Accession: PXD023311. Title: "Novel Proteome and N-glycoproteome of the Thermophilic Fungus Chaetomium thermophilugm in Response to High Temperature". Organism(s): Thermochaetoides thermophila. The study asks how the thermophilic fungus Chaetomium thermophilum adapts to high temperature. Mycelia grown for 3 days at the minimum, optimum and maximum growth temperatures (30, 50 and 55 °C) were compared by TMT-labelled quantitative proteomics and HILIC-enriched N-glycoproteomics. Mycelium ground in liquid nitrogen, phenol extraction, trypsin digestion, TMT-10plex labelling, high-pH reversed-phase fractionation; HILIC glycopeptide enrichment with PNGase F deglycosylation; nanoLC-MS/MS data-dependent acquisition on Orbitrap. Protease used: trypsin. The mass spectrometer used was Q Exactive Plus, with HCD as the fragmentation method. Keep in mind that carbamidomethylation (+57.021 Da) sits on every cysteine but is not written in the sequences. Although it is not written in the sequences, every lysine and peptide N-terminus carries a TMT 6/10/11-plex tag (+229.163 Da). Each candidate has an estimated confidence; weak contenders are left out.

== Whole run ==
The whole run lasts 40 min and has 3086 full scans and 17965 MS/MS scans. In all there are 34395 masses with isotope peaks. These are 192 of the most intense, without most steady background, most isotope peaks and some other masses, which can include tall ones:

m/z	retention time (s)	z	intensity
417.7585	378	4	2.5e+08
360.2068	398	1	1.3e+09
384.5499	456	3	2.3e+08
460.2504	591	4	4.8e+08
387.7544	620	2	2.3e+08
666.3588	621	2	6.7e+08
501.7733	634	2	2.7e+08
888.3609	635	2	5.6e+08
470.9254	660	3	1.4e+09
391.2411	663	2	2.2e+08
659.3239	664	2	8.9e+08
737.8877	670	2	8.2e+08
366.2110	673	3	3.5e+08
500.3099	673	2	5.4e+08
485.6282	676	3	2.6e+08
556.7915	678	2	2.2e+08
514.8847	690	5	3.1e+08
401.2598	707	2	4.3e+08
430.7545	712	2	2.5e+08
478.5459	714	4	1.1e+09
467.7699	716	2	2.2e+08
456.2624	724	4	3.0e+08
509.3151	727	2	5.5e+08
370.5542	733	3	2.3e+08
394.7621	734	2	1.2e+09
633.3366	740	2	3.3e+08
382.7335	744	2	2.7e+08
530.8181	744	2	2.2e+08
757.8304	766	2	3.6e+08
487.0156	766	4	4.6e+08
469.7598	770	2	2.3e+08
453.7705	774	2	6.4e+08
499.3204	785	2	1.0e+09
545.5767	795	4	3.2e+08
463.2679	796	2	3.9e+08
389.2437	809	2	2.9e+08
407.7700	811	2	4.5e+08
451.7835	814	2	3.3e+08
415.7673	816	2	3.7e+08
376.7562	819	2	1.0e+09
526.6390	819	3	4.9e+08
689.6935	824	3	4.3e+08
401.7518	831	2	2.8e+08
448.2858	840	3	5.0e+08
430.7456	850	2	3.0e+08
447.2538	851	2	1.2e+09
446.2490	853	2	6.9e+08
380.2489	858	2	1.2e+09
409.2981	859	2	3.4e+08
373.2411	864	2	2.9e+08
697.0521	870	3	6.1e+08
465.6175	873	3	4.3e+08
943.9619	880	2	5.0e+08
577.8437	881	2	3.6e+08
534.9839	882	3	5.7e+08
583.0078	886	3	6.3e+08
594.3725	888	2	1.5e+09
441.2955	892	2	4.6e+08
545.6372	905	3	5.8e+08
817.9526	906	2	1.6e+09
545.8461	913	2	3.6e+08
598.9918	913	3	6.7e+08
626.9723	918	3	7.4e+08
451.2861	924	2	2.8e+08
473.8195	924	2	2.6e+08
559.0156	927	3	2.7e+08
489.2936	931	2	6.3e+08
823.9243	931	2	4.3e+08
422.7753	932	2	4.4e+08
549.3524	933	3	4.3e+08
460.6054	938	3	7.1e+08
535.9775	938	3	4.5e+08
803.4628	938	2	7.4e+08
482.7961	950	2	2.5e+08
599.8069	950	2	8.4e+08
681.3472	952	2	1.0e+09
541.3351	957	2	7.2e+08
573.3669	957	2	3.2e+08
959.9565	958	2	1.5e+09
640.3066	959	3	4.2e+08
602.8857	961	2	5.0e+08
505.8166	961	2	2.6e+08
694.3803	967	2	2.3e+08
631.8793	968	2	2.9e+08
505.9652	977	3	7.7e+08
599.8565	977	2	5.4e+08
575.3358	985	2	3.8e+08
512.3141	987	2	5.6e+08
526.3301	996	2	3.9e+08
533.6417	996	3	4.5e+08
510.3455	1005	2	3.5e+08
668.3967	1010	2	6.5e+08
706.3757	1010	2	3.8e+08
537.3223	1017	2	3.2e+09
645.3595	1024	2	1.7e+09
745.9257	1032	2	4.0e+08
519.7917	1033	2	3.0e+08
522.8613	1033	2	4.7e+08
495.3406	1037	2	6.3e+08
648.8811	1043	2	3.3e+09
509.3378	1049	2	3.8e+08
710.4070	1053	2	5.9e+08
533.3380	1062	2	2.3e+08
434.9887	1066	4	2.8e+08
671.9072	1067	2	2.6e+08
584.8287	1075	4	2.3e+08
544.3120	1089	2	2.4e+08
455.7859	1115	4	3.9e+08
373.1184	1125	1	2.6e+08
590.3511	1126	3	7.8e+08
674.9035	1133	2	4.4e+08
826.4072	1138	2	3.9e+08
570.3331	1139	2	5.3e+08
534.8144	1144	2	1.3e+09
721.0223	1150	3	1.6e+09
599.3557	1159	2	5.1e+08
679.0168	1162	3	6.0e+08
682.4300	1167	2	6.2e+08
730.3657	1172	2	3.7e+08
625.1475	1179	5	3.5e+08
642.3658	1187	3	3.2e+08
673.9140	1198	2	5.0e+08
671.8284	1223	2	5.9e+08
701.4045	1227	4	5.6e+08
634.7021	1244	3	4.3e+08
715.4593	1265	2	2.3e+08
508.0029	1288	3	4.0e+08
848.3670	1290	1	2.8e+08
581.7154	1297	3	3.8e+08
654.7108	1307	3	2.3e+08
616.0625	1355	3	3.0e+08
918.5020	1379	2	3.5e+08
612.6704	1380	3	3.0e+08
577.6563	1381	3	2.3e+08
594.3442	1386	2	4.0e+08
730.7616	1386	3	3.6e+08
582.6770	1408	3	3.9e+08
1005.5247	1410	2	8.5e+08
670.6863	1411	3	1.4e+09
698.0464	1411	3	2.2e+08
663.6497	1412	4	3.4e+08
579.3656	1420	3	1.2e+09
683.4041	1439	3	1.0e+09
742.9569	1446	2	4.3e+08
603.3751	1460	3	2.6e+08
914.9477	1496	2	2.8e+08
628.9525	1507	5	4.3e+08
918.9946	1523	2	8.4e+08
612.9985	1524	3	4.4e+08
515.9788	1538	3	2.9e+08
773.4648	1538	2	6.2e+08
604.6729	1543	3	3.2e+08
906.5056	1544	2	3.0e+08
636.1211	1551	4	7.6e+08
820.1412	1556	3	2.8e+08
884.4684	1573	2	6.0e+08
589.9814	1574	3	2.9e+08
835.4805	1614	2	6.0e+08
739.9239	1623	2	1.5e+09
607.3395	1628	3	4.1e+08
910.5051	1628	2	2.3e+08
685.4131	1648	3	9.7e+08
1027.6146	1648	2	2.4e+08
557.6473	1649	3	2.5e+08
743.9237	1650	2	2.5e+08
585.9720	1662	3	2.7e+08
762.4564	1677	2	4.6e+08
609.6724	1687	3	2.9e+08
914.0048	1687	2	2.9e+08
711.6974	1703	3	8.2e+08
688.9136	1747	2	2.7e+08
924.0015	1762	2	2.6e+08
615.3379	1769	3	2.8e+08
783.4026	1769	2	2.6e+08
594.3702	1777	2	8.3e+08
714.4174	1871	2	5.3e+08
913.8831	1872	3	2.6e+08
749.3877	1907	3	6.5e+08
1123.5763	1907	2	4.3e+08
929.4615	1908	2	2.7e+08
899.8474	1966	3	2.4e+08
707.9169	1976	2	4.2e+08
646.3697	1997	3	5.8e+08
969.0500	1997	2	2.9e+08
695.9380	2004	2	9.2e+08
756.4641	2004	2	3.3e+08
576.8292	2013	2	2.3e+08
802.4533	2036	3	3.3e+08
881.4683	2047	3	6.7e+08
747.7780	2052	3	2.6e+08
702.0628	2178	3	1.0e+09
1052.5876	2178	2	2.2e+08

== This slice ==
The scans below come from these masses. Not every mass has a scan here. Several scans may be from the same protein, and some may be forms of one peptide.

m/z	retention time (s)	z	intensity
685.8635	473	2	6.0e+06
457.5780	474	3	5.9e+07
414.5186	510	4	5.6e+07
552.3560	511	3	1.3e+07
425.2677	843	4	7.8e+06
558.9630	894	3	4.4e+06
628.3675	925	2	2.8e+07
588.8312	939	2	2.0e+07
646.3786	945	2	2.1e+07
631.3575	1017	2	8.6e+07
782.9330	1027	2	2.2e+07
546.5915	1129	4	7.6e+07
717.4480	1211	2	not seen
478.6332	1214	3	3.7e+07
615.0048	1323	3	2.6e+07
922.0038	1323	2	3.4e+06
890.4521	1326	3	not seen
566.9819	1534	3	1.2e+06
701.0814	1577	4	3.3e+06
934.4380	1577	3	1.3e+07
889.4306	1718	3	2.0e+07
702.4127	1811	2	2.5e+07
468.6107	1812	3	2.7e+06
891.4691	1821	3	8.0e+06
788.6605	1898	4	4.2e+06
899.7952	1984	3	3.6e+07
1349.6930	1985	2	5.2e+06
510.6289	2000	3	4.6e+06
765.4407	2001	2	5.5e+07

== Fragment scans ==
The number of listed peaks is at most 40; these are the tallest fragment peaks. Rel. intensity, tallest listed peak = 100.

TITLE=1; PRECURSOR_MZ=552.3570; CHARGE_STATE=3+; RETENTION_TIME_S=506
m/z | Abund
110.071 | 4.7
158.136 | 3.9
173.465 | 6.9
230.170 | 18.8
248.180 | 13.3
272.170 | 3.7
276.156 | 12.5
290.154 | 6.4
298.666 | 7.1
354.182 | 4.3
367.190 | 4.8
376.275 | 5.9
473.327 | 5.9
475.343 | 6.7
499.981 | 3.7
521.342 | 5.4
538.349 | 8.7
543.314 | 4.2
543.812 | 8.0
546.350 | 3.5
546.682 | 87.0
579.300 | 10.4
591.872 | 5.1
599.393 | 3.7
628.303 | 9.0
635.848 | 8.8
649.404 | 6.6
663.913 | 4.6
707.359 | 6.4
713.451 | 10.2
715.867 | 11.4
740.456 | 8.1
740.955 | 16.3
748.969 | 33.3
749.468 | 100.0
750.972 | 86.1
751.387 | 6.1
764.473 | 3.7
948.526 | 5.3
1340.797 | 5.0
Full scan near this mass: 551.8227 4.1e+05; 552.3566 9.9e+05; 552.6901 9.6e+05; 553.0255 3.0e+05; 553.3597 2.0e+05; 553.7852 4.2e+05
Peak identities:
ion	m/z
y1 +K	376.275
y2 +P	473.327
y5 2+ +PNK	521.342
y6 2+ +R	599.393
y7 2+ +E	663.913
b6 2+	591.872
parent-H2O 3+	546.350
parent-NH3 3+	546.682
intact tag	230.170
Putative peptide: VERPNKPK
Match probability: 99%

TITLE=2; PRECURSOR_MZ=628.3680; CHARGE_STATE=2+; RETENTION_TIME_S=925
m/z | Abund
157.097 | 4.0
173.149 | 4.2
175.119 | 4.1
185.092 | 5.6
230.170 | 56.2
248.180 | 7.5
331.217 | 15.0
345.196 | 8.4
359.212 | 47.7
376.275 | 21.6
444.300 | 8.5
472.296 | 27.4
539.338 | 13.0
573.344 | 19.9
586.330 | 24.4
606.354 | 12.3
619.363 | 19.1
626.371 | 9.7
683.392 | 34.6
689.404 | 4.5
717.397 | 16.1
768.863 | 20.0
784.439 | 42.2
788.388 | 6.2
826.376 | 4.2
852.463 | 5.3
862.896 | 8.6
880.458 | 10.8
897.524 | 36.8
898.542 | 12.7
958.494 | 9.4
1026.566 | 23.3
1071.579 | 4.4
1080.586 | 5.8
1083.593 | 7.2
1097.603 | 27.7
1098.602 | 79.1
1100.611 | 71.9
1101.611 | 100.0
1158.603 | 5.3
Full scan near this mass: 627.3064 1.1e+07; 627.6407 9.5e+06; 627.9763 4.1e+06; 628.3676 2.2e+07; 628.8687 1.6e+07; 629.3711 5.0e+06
Peak identities:
ion	m/z
y1 +K	376.275
y2 +Y	539.338
y3 +S	626.371
y4 +G	683.392
y5 +T	784.439
y6 +L	897.524
b1 +E	359.212
b2 +L	472.296
b3 +T	573.344
b5 +GS	717.397
b6 +Y	880.458
a1	331.217
a2	444.300
a5	689.404
a6	852.463
parent-H2O 2+	619.363
intact tag	230.170
Putative peptide: ELTGSYK
Match probability: 99%

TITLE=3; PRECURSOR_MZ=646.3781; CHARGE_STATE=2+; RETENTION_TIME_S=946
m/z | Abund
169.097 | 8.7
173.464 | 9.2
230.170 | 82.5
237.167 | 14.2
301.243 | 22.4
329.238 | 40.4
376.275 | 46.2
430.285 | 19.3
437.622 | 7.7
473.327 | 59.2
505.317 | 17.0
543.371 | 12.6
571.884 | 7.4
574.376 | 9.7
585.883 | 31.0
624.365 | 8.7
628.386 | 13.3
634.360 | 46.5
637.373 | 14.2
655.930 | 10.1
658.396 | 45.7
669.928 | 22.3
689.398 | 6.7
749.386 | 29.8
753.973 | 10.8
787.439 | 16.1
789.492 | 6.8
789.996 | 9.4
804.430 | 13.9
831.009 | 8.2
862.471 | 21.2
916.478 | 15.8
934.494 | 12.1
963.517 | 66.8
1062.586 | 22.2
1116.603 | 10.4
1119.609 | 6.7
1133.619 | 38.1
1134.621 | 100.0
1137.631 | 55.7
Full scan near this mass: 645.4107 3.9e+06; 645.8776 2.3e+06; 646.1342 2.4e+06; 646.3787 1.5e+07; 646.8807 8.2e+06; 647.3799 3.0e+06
Peak identities:
ion	m/z
y1 +K	376.275
y2 +E	505.317
y3 +E	634.360
y4 +D	749.386
y5 +I	862.471
y6 +T	963.517
b1 +V	329.238
b2 +T	430.285
b3 +I	543.371
b4 +D	658.396
b5 +E	787.439
b6 +E	916.478
a1	301.243
parent-H2O 2+	637.373
intact tag	230.170
Putative peptide: VTIDEEK
Match probability: 99%

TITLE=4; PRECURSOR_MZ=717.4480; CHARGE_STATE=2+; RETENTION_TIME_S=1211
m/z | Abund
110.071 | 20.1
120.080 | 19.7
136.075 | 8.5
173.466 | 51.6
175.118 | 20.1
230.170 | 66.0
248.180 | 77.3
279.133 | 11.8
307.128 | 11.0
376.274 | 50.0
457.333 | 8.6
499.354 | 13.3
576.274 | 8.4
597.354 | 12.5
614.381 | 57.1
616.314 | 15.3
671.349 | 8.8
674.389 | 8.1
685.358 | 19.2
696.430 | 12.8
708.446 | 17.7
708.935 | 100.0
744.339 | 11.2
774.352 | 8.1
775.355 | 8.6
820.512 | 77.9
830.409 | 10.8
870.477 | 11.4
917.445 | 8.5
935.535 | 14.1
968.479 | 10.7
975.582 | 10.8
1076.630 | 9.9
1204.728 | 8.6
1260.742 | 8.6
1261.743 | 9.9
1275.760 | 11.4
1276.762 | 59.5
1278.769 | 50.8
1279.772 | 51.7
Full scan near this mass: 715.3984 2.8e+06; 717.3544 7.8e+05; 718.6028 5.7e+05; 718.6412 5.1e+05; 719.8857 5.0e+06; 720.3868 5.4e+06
Peak identities:
ion	m/z
y1 +K	376.274
y5	820.512
y6 +D	935.535
b2 +LR	499.354
b3 +D	614.381
b3-NH3	597.354
parent-H2O 2+	708.446
parent-NH3 2+	708.935
imm F	120.080
intact tag	230.170
Putative peptide: LRDPSLFK
Match probability: 85%
Competing matches: another sequence or form (prob. 15%)

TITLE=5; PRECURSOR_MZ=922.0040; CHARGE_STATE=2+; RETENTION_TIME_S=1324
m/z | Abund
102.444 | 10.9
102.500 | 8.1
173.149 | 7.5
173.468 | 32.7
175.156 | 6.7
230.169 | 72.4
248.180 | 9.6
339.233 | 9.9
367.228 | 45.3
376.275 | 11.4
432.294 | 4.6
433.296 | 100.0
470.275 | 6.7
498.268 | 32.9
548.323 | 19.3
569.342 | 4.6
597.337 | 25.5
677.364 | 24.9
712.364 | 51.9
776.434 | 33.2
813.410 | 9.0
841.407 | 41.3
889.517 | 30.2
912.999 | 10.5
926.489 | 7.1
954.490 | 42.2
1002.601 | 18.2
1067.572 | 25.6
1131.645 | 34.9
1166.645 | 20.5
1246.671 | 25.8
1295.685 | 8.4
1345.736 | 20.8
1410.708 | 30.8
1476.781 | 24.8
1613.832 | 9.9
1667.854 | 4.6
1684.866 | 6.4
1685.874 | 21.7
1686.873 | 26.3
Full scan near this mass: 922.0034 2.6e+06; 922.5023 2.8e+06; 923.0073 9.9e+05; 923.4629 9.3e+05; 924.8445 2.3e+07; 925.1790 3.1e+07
Peak identities:
ion	m/z
y1 +K	376.275
y2 +G	433.296
y3 +D	548.323
y4 +E	677.364
y5 +V	776.434
y6 +I	889.517
y7 +I	1002.601
y8 +E	1131.645
y9 +D	1246.671
y10 +V	1345.736
y11 +M	1476.781
b1 +H	367.228
b2 +M	498.268
b3 +V	597.337
b4 +D	712.364
b5 +E	841.407
b6 +I	954.490
b7 +I	1067.572
b8 +V	1166.645
b9 +E	1295.685
b10 +D	1410.708
a1	339.233
a2	470.275
a3	569.342
a5	813.410
a6	926.489
parent-H2O 2+	912.999
intact tag	230.169
Putative peptide: HMVDEIIVEDGK
Match probability: 99%

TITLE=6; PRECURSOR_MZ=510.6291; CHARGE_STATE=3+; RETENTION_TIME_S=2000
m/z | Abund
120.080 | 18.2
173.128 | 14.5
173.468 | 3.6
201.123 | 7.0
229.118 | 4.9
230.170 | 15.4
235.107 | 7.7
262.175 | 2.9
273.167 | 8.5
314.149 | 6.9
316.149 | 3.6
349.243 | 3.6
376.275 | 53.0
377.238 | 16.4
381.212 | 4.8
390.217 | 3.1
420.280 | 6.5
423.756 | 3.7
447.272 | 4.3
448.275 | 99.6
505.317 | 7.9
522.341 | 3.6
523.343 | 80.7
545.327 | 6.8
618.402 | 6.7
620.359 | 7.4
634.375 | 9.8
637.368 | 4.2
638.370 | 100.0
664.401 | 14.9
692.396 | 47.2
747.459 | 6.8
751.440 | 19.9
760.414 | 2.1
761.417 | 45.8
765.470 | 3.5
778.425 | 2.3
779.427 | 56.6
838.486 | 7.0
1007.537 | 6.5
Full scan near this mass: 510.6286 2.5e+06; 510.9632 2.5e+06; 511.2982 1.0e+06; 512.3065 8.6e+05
Peak identities:
ion	m/z
y1 +K	376.275
y2 +F	523.343
y2 2+	262.175
y3 +D	638.370
y5 +SI	838.486
b1 +F	377.238
b2 +A	448.275
b3 +P	545.327
b4 +F	692.396
b5 +S	779.427
b7 +ID	1007.537
y3-H2O	620.359
b5-H2O	761.417
a1	349.243
a2	420.280
a4	664.401
internal SI-CO	173.128
internal SI	201.123
internal ID	229.118
internal FS	235.107
internal SID	316.149
imm F	120.080
intact tag	230.170
Putative peptide: FAPFSIDFK
Match probability: 99%

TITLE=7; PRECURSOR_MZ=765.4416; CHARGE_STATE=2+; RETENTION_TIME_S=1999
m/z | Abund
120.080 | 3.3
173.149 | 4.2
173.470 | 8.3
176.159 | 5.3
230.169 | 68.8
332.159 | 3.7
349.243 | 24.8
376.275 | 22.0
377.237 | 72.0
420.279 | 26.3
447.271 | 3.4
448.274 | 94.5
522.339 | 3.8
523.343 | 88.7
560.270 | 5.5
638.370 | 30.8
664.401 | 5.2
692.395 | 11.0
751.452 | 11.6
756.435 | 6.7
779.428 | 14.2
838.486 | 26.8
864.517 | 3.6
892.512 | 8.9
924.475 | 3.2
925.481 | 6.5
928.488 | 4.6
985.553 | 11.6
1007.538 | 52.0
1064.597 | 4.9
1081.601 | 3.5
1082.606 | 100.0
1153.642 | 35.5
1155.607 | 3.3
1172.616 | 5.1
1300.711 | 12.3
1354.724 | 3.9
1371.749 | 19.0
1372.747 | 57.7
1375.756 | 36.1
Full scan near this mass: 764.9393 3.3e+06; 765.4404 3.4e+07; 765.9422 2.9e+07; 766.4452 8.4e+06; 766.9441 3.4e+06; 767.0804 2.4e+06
The same neutral mass as scan 6, at another charge and at about the same time. Recurring here: scan 6's b2, b4, b5, b7, y1, y2, y3 and y5.
Peak identities:
ion	m/z
y1 +K	376.275
y2 +F	523.343
y3 +D	638.370
y4 +I	751.452
y5 +S	838.486
y6 +F	985.553
y7 +P	1082.606
y8 +A	1153.642
b1 +F	377.237
b2 +A	448.274
b4 +PF	692.395
b5 +S	779.428
b6 +I	892.512
b7 +D	1007.538
y7-H2O	1064.597
a1	349.243
a2	420.279
a4	664.401
a6	864.517
parent-H2O 2+	756.435
internal PFS	332.159
internal PFSID	560.270
imm F	120.080
intact tag	230.169
Putative peptide: FAPFSIDFK
Match probability: 99%

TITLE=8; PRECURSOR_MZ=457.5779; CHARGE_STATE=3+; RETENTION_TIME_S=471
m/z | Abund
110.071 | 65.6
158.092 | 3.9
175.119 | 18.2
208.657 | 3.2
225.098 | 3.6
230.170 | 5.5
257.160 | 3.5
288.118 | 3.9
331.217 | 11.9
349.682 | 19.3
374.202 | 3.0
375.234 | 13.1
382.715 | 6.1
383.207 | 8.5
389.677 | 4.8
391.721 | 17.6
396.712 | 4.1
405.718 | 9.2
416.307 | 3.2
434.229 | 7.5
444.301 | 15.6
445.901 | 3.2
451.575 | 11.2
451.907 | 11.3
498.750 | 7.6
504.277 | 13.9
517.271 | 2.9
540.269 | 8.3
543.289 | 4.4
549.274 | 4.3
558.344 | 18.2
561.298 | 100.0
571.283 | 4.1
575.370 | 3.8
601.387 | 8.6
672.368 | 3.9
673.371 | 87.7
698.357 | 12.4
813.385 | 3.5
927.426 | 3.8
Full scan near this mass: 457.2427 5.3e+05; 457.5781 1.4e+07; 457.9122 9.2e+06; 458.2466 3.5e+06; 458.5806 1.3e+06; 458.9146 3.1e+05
Peak identities:
ion	m/z
y1 +R	175.119
y3 +TV	375.234
y4 +E	504.277
y5 +G	561.298
y6 +H	698.357
y6 2+	349.682
y7 +D	813.385
y8 +N	927.426
b1 +T	331.217
b2 +I	444.301
b3 +N	558.344
b4 +D	673.371
b5 2+ +H	405.718
b6 2+ +G	434.229
b7 2+ +E	498.750
b8 2+ +T	549.274
y1-NH3	158.092
y2-NH3	257.160
y5-H2O	543.289
b5-H2O 2+	396.712
b8-H2O 2+	540.269
a2	416.307
parent-H2O 3+	451.575
parent-NH3 3+	451.907
internal GET	288.118
imm H	110.071
intact tag	230.170
Putative peptide: TINDHGETVR
Match probability: 99%

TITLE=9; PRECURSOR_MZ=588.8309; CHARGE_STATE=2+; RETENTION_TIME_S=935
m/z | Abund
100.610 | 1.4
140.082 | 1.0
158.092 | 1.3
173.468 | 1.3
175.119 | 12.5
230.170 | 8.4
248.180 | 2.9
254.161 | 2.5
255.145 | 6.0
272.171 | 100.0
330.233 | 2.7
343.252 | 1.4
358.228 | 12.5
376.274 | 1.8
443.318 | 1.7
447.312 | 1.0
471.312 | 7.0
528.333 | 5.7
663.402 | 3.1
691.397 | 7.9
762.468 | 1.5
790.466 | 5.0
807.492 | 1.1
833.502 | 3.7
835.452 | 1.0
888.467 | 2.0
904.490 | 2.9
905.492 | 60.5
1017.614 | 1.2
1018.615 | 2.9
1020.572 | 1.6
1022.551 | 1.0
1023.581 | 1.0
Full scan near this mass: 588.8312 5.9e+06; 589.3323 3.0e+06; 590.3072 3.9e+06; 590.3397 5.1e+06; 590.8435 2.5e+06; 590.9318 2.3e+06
Peak identities:
ion	m/z
y1 +R	175.119
y2 +P	272.171
b1 +Q	358.228
b2 +L	471.312
b3 +G	528.333
b4 +Y	691.397
b5 +V	790.466
b6 +D	905.492
y1-NH3	158.092
y2-H2O	254.161
y2-NH3	255.145
b6-NH3	888.467
a1	330.233
a2	443.318
a4	663.402
a5	762.468
intact tag	230.170
Putative peptide: QLGYVDPR
Match probability: 98%

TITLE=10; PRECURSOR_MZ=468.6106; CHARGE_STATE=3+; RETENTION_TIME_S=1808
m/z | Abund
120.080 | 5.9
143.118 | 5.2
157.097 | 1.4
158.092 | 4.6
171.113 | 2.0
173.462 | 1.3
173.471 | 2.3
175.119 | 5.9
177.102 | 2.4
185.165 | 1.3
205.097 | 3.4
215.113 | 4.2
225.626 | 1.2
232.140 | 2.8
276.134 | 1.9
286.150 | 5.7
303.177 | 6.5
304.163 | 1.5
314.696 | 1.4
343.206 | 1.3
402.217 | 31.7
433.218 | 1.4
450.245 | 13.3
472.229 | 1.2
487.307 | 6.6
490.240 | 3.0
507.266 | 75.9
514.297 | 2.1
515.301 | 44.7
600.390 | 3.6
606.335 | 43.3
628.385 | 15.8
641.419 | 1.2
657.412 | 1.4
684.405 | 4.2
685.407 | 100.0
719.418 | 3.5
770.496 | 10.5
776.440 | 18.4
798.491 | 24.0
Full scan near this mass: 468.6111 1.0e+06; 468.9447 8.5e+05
Peak identities:
ion	m/z
y1 +R	175.119
y2 +G	232.140
y3 +A	303.177
y4 +F	450.245
y4 2+	225.626
y5 +G	507.266
y6 +V	606.335
y7 +I	719.418
y8 +G	776.440
b2 +GD	402.217
b3 +I	515.301
b4 +I	628.385
b5 +G	685.407
b6 +I	798.491
y1-NH3	158.092
y2-NH3	215.113
y3-NH3	286.150
y4-NH3	433.218
y5-NH3	490.240
a3	487.307
a4	600.390
a5	657.412
a6	770.496
internal IG-CO	143.118
internal VG	157.097
internal IG	171.113
internal GF-CO	177.102
internal GF	205.097
internal GFA	276.134
internal VGF	304.163
imm F	120.080
Putative peptide: GDIIGIVGFAGR
Match probability: 99%

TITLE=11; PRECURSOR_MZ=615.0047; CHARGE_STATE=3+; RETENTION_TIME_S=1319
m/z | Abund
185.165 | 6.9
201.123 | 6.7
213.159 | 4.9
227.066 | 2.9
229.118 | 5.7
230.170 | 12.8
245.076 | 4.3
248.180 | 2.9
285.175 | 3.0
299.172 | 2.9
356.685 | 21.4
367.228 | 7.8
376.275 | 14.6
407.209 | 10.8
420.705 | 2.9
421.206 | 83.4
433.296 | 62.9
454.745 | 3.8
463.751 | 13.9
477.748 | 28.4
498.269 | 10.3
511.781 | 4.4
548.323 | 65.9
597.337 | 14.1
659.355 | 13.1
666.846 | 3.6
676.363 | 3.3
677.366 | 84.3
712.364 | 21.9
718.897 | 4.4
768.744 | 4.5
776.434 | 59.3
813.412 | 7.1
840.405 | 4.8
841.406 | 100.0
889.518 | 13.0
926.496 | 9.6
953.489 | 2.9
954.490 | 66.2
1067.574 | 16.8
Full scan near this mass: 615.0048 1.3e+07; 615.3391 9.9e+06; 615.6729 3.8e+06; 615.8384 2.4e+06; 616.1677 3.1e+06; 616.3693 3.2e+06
The same neutral mass as scan 5, in a different charge state and at about the same time. The peaks in common include that scan's b6, b7, y1, y2, y3, y4, y5 and y6.
Peak identities:
ion	m/z
y1 +K	376.275
y2 +G	433.296
y3 +D	548.323
y4 +E	677.366
y5 +V	776.434
y6 +I	889.518
b1 +H	367.228
b2 +M	498.269
b3 +V	597.337
b3 2+	299.172
b4 +D	712.364
b4 2+	356.685
b5 +E	841.406
b5 2+	421.206
b6 +I	954.490
b6 2+	477.748
b7 +I	1067.574
y4-H2O	659.355
a5	813.412
a6	926.496
internal IV-CO	185.165
internal VE-CO	201.123
internal IV	213.159
internal DE-H2O	227.066
internal VE	229.118
internal DE	245.076
intact tag	230.170
Putative peptide: HMVDEIIVEDGK
Match probability: 99%

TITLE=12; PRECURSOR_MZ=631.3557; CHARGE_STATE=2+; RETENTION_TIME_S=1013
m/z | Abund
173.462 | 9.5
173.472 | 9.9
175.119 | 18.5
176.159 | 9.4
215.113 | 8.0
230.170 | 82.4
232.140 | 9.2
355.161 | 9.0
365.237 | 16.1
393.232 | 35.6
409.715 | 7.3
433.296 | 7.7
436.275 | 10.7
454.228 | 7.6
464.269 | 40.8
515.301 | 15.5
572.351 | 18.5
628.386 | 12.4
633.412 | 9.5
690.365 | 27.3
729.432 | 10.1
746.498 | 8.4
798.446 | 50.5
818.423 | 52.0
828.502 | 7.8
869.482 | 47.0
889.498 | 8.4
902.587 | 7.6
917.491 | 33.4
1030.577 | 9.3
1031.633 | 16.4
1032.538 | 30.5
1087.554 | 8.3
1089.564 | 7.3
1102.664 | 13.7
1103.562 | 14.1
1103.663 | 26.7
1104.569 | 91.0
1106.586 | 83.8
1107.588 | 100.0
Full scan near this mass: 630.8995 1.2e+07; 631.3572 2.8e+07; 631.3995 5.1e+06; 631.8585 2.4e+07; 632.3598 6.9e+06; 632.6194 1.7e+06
Peak identities:
ion	m/z
y1 +R	175.119
y2 +G	232.140
y5 +QVI	572.351
y7 +PE	798.446
y8 +A	869.482
b1 +Y	393.232
b2 +A	464.269
b4 +PE	690.365
b5 +Q	818.423
b6 +V	917.491
b7 +I	1030.577
y2-NH3	215.113
a1	365.237
a2	436.275
a6	889.498
internal PEQ	355.161
internal PEQV	454.228
intact tag	230.170
Putative peptide: YAPEQVIGR
Match probability: 99%

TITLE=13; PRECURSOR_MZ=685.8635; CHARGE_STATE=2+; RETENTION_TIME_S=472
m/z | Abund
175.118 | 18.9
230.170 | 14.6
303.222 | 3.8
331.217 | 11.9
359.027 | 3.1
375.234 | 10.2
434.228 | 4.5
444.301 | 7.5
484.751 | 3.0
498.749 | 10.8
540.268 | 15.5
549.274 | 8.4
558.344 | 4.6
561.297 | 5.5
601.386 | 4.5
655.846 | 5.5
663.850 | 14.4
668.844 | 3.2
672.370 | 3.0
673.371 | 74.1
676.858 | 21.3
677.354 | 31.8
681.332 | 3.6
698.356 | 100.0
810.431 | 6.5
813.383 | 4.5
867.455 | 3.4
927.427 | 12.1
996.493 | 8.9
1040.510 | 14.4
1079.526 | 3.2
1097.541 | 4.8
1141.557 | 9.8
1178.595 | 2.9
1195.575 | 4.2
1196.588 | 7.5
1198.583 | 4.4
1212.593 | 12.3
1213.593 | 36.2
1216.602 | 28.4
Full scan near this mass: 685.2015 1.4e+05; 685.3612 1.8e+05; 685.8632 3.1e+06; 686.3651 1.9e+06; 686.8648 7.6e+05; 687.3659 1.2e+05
Same neutral mass as scan 8, in a different charge state and at about the same time. The peaks in common include that scan's b7 2+, b8 2+, y1, y3, y5, y6, y7 and y8.
Peak identities:
ion	m/z
y1 +R	175.118
y3 +TV	375.234
y5 +GE	561.297
y6 +H	698.356
y7 +D	813.383
y8 +N	927.427
y9 +I	1040.510
b1 +T	331.217
b2 +I	444.301
b3 +N	558.344
b4 +D	673.371
b5 +H	810.431
b6 +G	867.455
b6 2+	434.228
b7 +E	996.493
b7 2+	498.749
b8 +T	1097.541
b8 2+	549.274
y6-NH3	681.332
b8-H2O	1079.526
b8-H2O 2+	540.268
b9-H2O	1178.595
a1	303.222
parent-H2O 2+	676.858
parent-NH3 2+	677.354
intact tag	230.170
Putative peptide: TINDHGETVR
Match probability: 99%

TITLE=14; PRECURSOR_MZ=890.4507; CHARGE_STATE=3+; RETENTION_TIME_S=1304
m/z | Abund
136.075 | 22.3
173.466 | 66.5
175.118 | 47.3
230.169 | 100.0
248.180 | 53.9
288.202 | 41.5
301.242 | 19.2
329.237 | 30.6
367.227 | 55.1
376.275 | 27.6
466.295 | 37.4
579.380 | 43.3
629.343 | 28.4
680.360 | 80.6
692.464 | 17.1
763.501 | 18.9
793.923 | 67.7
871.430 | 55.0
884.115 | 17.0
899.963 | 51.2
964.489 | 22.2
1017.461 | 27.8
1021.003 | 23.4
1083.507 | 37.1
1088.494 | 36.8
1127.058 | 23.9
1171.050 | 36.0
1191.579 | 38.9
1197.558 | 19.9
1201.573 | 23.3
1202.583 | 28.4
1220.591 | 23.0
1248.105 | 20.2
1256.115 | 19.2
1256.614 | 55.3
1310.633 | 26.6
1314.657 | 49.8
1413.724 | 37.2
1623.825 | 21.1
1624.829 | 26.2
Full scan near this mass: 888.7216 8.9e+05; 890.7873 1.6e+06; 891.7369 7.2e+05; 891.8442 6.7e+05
Peak identities:
ion	m/z
y1 +R	175.118
y2 +I	288.202
y6	871.430
y8 +PN[Deamidated]	1083.507
y9 +N	1197.558
y10 +L	1310.633
y14 2+	1021.003
y18 2+	1171.050
b1 +V	329.237
b5	629.343
b9 2+	680.360
b11 2+ +LN	793.923
b13 2+ +PN[Deamidated]	899.963
b16 2+ +QYY	1127.058
b17 2+ +E	1191.579
b18 2+ +I	1248.105
a1	301.242
imm Y	136.075
intact tag	230.169
Putative peptide: VAGGDEEKDLNPN[Deamidated]QYYEIR
Match probability: 99%

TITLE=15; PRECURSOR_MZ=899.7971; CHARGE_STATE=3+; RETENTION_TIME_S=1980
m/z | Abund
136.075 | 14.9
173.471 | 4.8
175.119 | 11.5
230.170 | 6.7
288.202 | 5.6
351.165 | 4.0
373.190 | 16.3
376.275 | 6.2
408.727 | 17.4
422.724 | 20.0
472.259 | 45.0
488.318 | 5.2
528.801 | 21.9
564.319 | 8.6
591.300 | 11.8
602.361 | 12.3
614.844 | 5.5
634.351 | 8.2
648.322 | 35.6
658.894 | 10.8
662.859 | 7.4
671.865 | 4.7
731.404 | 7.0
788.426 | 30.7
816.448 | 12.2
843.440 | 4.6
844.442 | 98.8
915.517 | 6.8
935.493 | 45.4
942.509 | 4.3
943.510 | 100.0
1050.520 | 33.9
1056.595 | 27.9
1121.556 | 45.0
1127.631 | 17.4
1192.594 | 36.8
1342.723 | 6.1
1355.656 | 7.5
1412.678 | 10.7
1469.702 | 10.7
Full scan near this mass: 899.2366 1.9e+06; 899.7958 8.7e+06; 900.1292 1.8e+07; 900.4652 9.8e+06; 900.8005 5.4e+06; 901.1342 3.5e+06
Peak identities:
ion	m/z
y1 +R	175.119
y2 +L	288.202
y4 +SL	488.318
y5 +N	602.361
y6 +E	731.404
y7 +G	788.426
y8 +F	935.493
y9 +D	1050.520
y10 +A	1121.556
y11 +A	1192.594
y12 +Y	1355.656
y13 +G	1412.678
y14 +G	1469.702
b3 +TME	591.300
b4 +G	648.322
b6 +PV	844.442
b7 +V	943.510
b8 +L	1056.595
b9 +A	1127.631
b12 +TGG	1342.723
a6	816.448
a7	915.517
imm Y	136.075
intact tag	230.170
Putative peptide: TMEGPVVLATGGYAADFGENSLLR
Match probability: 99%

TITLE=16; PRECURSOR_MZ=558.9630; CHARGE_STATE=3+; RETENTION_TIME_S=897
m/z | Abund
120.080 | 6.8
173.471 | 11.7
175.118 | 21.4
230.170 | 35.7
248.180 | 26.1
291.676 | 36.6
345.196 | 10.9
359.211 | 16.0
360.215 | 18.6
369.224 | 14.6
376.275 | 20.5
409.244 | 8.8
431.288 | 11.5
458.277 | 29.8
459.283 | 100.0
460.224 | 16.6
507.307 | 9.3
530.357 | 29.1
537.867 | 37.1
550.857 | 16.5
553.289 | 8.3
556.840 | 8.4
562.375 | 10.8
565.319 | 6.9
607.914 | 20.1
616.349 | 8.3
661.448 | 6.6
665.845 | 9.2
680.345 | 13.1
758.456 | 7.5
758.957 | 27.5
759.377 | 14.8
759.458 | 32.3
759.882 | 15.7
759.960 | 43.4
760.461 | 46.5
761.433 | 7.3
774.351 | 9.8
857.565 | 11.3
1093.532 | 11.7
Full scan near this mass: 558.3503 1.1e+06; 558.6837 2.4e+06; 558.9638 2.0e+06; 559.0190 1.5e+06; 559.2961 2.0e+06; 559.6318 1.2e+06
Peak identities:
ion	m/z
y1 +R	175.118
y3 +PP	369.224
y5 2+ +GR	291.676
y12 2+	665.845
b1 +D	345.196
b4 +AIS	616.349
b8	1093.532
y5-NH3	565.319
y6-NH3	680.345
parent-NH3 3+	553.289
imm F	120.080
intact tag	230.170
Putative peptide: DAISNTFDGRPPR
Match probability: 90%

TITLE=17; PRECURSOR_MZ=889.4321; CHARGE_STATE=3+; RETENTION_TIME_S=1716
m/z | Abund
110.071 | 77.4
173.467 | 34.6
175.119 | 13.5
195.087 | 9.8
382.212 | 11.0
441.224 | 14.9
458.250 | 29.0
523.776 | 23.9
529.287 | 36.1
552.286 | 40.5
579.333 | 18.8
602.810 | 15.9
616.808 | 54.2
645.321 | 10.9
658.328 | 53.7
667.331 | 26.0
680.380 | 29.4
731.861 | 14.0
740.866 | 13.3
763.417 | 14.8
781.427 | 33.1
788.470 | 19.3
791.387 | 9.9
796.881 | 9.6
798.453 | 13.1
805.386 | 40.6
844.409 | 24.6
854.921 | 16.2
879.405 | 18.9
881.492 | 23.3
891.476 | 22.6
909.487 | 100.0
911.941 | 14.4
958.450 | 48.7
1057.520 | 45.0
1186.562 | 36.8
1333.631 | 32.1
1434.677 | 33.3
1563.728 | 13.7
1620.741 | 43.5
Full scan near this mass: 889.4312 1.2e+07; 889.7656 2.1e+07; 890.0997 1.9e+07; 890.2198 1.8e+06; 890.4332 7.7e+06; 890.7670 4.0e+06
Peak identities:
ion	m/z
y1 +R	175.119
y3 +PW	458.250
y4 +A	529.287
y5 +E	658.328
y6 +W	844.409
y7 +N	958.450
y8 +V	1057.520
y9 +E	1186.562
y10 +F	1333.631
y11 +T	1434.677
y12 +E	1563.728
y13 +G	1620.741
y14 2+ +H	879.405
b3 +TTF	579.333
b4 +T	680.380
b5 +T	781.427
b6 +Q	909.487
b7 2+ +H	523.776
b8 2+ +G	552.286
b9 2+ +E	616.808
b10 2+ +T	667.331
b11 2+ +F	740.866
b12 2+ +E	805.386
b13 2+ +V	854.921
b14 2+ +N	911.941
y3-NH3	441.224
b5-H2O	763.417
b6-H2O	891.476
b11-H2O 2+	731.861
a6	881.492
internal HG	195.087
imm H	110.071
Putative peptide: TTFTTQHGETFEVNWEAPWR
Match probability: 99%

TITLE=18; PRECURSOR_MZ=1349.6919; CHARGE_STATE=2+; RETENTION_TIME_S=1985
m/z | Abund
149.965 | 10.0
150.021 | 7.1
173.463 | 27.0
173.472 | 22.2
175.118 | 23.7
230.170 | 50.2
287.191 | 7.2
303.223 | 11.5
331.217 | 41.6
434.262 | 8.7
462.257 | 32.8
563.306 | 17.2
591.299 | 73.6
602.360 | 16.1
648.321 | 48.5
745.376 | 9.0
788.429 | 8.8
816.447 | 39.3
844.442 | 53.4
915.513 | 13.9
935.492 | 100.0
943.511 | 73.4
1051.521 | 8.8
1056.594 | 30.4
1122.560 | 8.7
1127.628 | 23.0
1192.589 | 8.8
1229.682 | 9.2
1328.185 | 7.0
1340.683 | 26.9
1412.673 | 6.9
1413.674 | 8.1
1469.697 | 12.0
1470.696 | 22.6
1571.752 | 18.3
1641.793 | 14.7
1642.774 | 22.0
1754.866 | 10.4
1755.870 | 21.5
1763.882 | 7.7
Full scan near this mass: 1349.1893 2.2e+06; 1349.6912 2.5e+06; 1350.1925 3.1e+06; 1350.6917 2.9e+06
Peak identities:
ion	m/z
y1 +R	175.118
y5	602.360
y7 +GE	788.429
y8 +F	935.492
y11 +AAD	1192.589
y13 +GY	1412.673
y14 +G	1469.697
y16 +AT	1641.793
y17 +L	1754.866
b1 +T	331.217
b2 +M	462.257
b3 +E	591.299
b4 +G	648.321
b5 +P	745.376
b6 +V	844.442
b7 +V	943.511
b8 +L	1056.594
b9 +A	1127.628
a1	303.223
a2	434.262
a3	563.306
a6	816.447
a7	915.513
parent-NH3 2+	1340.683
intact tag	230.170
y13 iso1	1413.674
y14 iso1	1470.696
y17 iso1	1755.870
Putative peptide: TMEGPVVLATGGYAADFGENSLLR as its M+1 isotope
Match probability: 99%

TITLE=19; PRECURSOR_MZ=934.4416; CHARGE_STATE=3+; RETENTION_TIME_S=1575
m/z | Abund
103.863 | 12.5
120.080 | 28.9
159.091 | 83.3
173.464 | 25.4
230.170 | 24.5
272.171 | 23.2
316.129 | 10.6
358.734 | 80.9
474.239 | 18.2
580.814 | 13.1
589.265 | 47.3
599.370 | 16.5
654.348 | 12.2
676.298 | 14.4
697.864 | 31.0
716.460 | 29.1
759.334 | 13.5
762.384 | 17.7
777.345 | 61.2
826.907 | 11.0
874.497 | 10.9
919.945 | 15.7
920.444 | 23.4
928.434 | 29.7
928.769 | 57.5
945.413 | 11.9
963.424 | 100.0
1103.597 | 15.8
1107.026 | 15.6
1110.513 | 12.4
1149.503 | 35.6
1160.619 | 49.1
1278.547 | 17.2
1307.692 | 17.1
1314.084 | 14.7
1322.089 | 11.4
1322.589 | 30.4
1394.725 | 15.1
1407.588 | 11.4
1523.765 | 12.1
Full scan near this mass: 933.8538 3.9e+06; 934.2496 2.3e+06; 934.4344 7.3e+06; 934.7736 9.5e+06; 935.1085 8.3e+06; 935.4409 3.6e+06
Peak identities:
ion	m/z
y2 +PR	272.171
y4 +SK	716.460
y4 2+	358.734
y8	1103.597
y9 +G	1160.619
y9 2+	580.814
y10 +F	1307.692
y10 2+	654.348
y11 +S	1394.725
y11 2+	697.864
y12 +E	1523.765
y12 2+	762.384
y13 2+ +E	826.907
y14 2+ +W	919.945
y17 2+ +STW	1107.026
b2 +ED	474.239
b3 +D	589.265
b4 +S	676.298
b5 +T	777.345
b6 +W	963.424
b7 +W	1149.503
b8 +E	1278.547
b9 +E	1407.588
b5-H2O	759.334
b6-H2O	945.413
parent-H2O 3+	928.434
parent-NH3 3+	928.769
internal WE	316.129
imm F	120.080
imm W	159.091
intact tag	230.170
y14 2+ iso1	920.444
Putative peptide: EDDSTWWEESFGGNTDSKPR
Match probability: 99%

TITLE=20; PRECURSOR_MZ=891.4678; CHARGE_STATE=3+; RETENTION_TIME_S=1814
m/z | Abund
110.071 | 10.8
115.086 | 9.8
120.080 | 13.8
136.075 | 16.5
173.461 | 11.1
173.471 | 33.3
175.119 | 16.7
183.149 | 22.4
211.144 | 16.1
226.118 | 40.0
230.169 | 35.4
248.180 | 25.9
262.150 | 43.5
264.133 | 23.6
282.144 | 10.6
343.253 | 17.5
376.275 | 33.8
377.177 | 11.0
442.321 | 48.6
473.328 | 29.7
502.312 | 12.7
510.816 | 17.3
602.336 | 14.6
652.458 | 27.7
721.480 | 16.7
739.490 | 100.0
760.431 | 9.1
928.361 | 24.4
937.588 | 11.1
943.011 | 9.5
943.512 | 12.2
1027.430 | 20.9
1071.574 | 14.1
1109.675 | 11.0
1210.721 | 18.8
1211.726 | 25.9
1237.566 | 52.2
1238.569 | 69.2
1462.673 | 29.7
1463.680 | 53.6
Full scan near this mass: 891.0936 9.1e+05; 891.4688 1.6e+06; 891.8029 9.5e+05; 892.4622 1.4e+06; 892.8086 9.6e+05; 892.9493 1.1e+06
Peak identities:
ion	m/z
y1 +R	175.119
y2 +S	262.150
y3 +N[Deamidated]	377.177
y8	928.361
y9 +V	1027.430
y11 +PI	1237.566
y13 +PQ	1462.673
b1 +L	343.253
b2 +V	442.321
b4 +PL	652.458
b5 +S	739.490
b7 +PT	937.588
b9 +TA	1109.675
b10 +T	1210.721
b5-H2O	721.480
internal PL-CO	183.149
internal PL	211.144
internal PQ	226.118
imm F	120.080
intact tag	230.169
b10 iso1	1211.726
y11 iso1	1238.569
Putative peptide: LVPLSPTTATPQPIVSFSDDN[Deamidated]SR
Match probability: 99%

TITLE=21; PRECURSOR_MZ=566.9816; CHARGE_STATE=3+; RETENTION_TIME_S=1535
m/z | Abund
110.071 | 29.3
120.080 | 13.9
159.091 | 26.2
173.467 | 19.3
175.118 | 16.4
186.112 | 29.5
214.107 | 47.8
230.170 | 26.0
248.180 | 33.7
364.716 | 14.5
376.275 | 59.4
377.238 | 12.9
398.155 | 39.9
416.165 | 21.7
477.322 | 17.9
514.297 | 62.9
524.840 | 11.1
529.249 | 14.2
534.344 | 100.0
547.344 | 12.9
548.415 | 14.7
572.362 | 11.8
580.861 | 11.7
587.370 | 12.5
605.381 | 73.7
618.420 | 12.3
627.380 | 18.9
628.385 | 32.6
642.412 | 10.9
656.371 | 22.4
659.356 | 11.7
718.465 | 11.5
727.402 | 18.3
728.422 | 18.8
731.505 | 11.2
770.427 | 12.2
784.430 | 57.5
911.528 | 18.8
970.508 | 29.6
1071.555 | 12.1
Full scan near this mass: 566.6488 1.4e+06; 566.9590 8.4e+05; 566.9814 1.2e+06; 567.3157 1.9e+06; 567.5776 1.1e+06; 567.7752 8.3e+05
Peak identities:
ion	m/z
y1 +R	175.118
y6	656.371
y7 +A	727.402
y8 +G	784.430
y9 +W	970.508
y10 +T	1071.555
b1 +F	377.238
b2 +H	514.297
b3 +I	627.380
b4 +T	728.422
b4 2+	364.716
imm H	110.071
imm F	120.080
imm W	159.091
intact tag	230.170
b3 iso1	628.385
Putative peptide: FHITWGAGPEVVR as its M+1 isotope
Match probability: 99%

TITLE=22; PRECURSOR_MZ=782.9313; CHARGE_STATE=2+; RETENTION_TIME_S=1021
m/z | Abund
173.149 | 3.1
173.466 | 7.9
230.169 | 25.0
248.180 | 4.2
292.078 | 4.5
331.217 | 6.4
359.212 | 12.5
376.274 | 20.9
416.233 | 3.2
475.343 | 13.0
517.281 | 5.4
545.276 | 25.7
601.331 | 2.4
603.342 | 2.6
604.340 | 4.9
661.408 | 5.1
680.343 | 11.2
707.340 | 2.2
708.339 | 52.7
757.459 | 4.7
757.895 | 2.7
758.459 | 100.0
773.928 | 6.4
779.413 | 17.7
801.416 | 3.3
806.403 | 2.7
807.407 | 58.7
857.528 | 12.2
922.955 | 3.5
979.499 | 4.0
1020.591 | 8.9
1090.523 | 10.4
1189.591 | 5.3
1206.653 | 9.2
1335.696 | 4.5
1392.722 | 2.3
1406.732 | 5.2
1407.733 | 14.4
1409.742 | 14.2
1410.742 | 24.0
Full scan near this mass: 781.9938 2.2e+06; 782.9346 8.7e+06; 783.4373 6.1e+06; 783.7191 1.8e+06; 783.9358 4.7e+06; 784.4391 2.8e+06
Peak identities:
ion	m/z
y1 +K	376.274
y2 +V	475.343
y4 +GE	661.408
y5 +P	758.459
y6 +V	857.528
y7 +Y	1020.591
y9 +GE	1206.653
b1 +E	359.212
b2 +G	416.233
b3 +E	545.276
b4 +Y	708.339
b5 +V	807.407
b8 +PGE	1090.523
b9 +V	1189.591
a1	331.217
a3	517.281
a4	680.343
a5	779.413
parent-H2O 2+	773.928
intact tag	230.169
Putative peptide: EGEYVPGEVK
Match probability: 99%

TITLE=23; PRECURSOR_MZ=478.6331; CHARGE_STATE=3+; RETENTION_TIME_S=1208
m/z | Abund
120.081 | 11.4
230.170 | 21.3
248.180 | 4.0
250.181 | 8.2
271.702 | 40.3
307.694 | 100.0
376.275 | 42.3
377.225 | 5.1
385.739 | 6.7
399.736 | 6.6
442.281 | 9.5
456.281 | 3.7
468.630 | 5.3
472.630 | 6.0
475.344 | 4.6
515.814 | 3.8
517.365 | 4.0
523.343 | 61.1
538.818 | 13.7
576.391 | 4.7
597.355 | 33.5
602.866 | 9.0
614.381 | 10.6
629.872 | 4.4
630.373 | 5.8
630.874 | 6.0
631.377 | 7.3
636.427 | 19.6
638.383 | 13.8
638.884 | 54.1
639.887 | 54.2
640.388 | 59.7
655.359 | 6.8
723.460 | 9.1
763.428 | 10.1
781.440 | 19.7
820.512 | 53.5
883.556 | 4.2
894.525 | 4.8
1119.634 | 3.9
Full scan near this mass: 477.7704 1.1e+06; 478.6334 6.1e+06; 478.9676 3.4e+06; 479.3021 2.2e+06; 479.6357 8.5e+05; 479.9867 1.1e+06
The same neutral mass as scan 4, in a different charge state and at about the same time. Shared peaks include that scan's b3, y1 and y5.
Peak identities:
ion	m/z
y1 +K	376.275
y2 +F	523.343
y3 +L	636.427
y4 +S	723.460
y5 +P	820.512
b2 2+ +LR	250.181
b3 +D	614.381
b3 2+	307.694
b5 2+ +PS	399.736
b6 2+ +L	456.281
b3-NH3	597.355
b5-NH3	781.440
b6-NH3	894.525
parent-H2O 3+	472.630
imm F	120.081
intact tag	230.170
Putative peptide: LRDPSLFK
Match probability: 99%

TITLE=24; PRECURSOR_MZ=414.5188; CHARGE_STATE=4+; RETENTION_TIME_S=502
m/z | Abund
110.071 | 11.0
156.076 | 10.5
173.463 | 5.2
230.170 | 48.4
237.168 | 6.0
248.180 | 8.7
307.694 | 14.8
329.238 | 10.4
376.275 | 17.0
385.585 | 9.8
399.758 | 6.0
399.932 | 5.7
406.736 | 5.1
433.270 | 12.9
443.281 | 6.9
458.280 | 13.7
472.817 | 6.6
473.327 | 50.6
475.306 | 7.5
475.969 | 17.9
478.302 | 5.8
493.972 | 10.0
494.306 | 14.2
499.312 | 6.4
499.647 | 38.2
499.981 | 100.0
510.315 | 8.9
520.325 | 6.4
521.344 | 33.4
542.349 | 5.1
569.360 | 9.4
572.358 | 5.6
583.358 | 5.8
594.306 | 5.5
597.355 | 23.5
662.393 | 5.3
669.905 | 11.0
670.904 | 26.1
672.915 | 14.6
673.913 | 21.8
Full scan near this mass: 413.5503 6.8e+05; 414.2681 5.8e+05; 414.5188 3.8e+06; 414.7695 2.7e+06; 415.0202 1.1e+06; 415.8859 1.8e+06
Same neutral mass as scan 1, at another charge and at about the same time. The peaks in common include that scan's y1, y2 and y5 2+.
Peak identities:
ion	m/z
y1 +K	376.275
y2 +P	473.327
y2 2+	237.168
y4 2+ +NK	472.817
y5 2+ +P	521.344
y6 3+ +R	399.932
b1 +V	329.238
b2 +E	458.280
b3 2+ +R	307.694
b3-NH3	597.355
b6-NH3 2+	583.358
internal PNK	569.360
intact tag	230.170
Putative peptide: VERPNKPK
Match probability: 99%

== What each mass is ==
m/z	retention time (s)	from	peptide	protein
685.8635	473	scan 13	TINDHGETVR	alpha-glucosidase (G0SG42)
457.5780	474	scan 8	TINDHGETVR	alpha-glucosidase (G0SG42)
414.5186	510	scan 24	VERPNKPK	Glucose-6-phosphate 1-epimerase (G0SCY8)
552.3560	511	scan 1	VERPNKPK	Glucose-6-phosphate 1-epimerase (G0SCY8)
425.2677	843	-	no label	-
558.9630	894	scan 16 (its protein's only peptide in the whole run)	DAISNTFDGRPPR	Uncharacterized protein (G0SFQ1) (rests on one peptide)
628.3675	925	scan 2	ELTGSYK	Probable lysine--tRNA ligase, cytoplasmic (G0S934)
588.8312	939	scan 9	QLGYVDPR	Uncharacterized protein (G0SE38)
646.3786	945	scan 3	VTIDEEK	alpha-glucosidase (G0SG42)
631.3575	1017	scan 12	YAPEQVIGR	fumarate reductase (NADH) (G0SBV6)
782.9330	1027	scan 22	EGEYVPGEVK	Uncharacterized protein (G0SE38)
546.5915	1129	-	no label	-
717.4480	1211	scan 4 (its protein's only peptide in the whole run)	LRDPSLFK	Succinate-semialdehyde dehydrogenase (G0SHV5) (rests on one peptide)
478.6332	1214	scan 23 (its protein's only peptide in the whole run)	LRDPSLFK	Succinate-semialdehyde dehydrogenase (G0SHV5) (rests on one peptide)
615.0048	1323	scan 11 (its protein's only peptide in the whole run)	HMVDEIIVEDGK	FAD-dependent oxidoreductase 2 FAD-binding domain-containing protein (G0S3E1) (rests on one peptide)
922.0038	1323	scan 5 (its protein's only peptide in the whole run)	HMVDEIIVEDGK	FAD-dependent oxidoreductase 2 FAD-binding domain-containing protein (G0S3E1) (rests on one peptide)
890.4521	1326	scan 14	VAGGDEEKDLNPN[Deamidated]QYYEIR	Probable lysine--tRNA ligase, cytoplasmic (G0S934)
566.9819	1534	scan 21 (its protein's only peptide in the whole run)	FHITWGAGPEVVR as its M+1 isotope	FAD-dependent oxidoreductase 2 FAD-binding domain-containing protein (G0S3E1) (rests on one peptide)
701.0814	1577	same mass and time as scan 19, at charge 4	EDDSTWWEESFGGNTDSKPR	alpha-glucosidase (G0SG42)
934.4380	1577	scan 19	EDDSTWWEESFGGNTDSKPR	alpha-glucosidase (G0SG42)
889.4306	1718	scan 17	TTFTTQHGETFEVNWEAPWR	Probable lysine--tRNA ligase, cytoplasmic (G0S934)
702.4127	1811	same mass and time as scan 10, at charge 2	GDIIGIVGFAGR	Probable lysine--tRNA ligase, cytoplasmic (G0S934)
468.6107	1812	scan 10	GDIIGIVGFAGR	Probable lysine--tRNA ligase, cytoplasmic (G0S934)
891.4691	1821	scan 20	LVPLSPTTATPQPIVSFSDDN[Deamidated]SR	Glucose-6-phosphate 1-epimerase (G0SCY8)
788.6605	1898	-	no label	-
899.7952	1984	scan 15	TMEGPVVLATGGYAADFGENSLLR	fumarate reductase (NADH) (G0SBV6)
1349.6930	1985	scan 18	TMEGPVVLATGGYAADFGENSLLR as its M+1 isotope	fumarate reductase (NADH) (G0SBV6)
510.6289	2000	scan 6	FAPFSIDFK	alpha-glucosidase (G0SG42)
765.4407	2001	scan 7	FAPFSIDFK	alpha-glucosidase (G0SG42)

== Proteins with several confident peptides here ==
- Scans 1, 20 and 24: 2 peptides of Glucose-6-phosphate 1-epimerase (CTHT_0058850, G0SCY8, Chaetomium thermophilum). These scans cover residues 2-32 of its 335 residues.
- Scans 2, 10, 14 and 17: 4 peptides of Probable lysine--tRNA ligase, cytoplasmic (CTHT_0044380, G0S934, Chaetomium thermophilum). These scans cover residues 75-93, 189-200 and 383-409 of its 656 residues.
- Scans 3, 6, 7, 8, 13 and 19: 4 peptides of alpha-glucosidase (CTHT_0064960, G0SG42, Chaetomium thermophilum). These scans cover residues 86-95, 110-116, 179-187 and 235-254 of its 977 residues.
- Scans 5, 11 and 21: 2 peptides of FAD-dependent oxidoreductase 2 FAD-binding domain-containing protein (CTHT_0020680, G0S3E1, Chaetomium thermophilum). These scans cover residues 145-157 and 178-189 of its 570 residues.
- Scans 9 and 22: 2 peptides of Uncharacterized protein (CTHT_0062300, G0SE38, Chaetomium thermophilum). These scans cover residues 144-151 and 255-264 of its 322 residues.
- Scans 12, 15 and 18: 2 peptides of fumarate reductase (NADH) (CTHT_0054940, G0SBV6, Chaetomium thermophilum). These scans cover residues 185-208 and 606-614 of its 624 residues.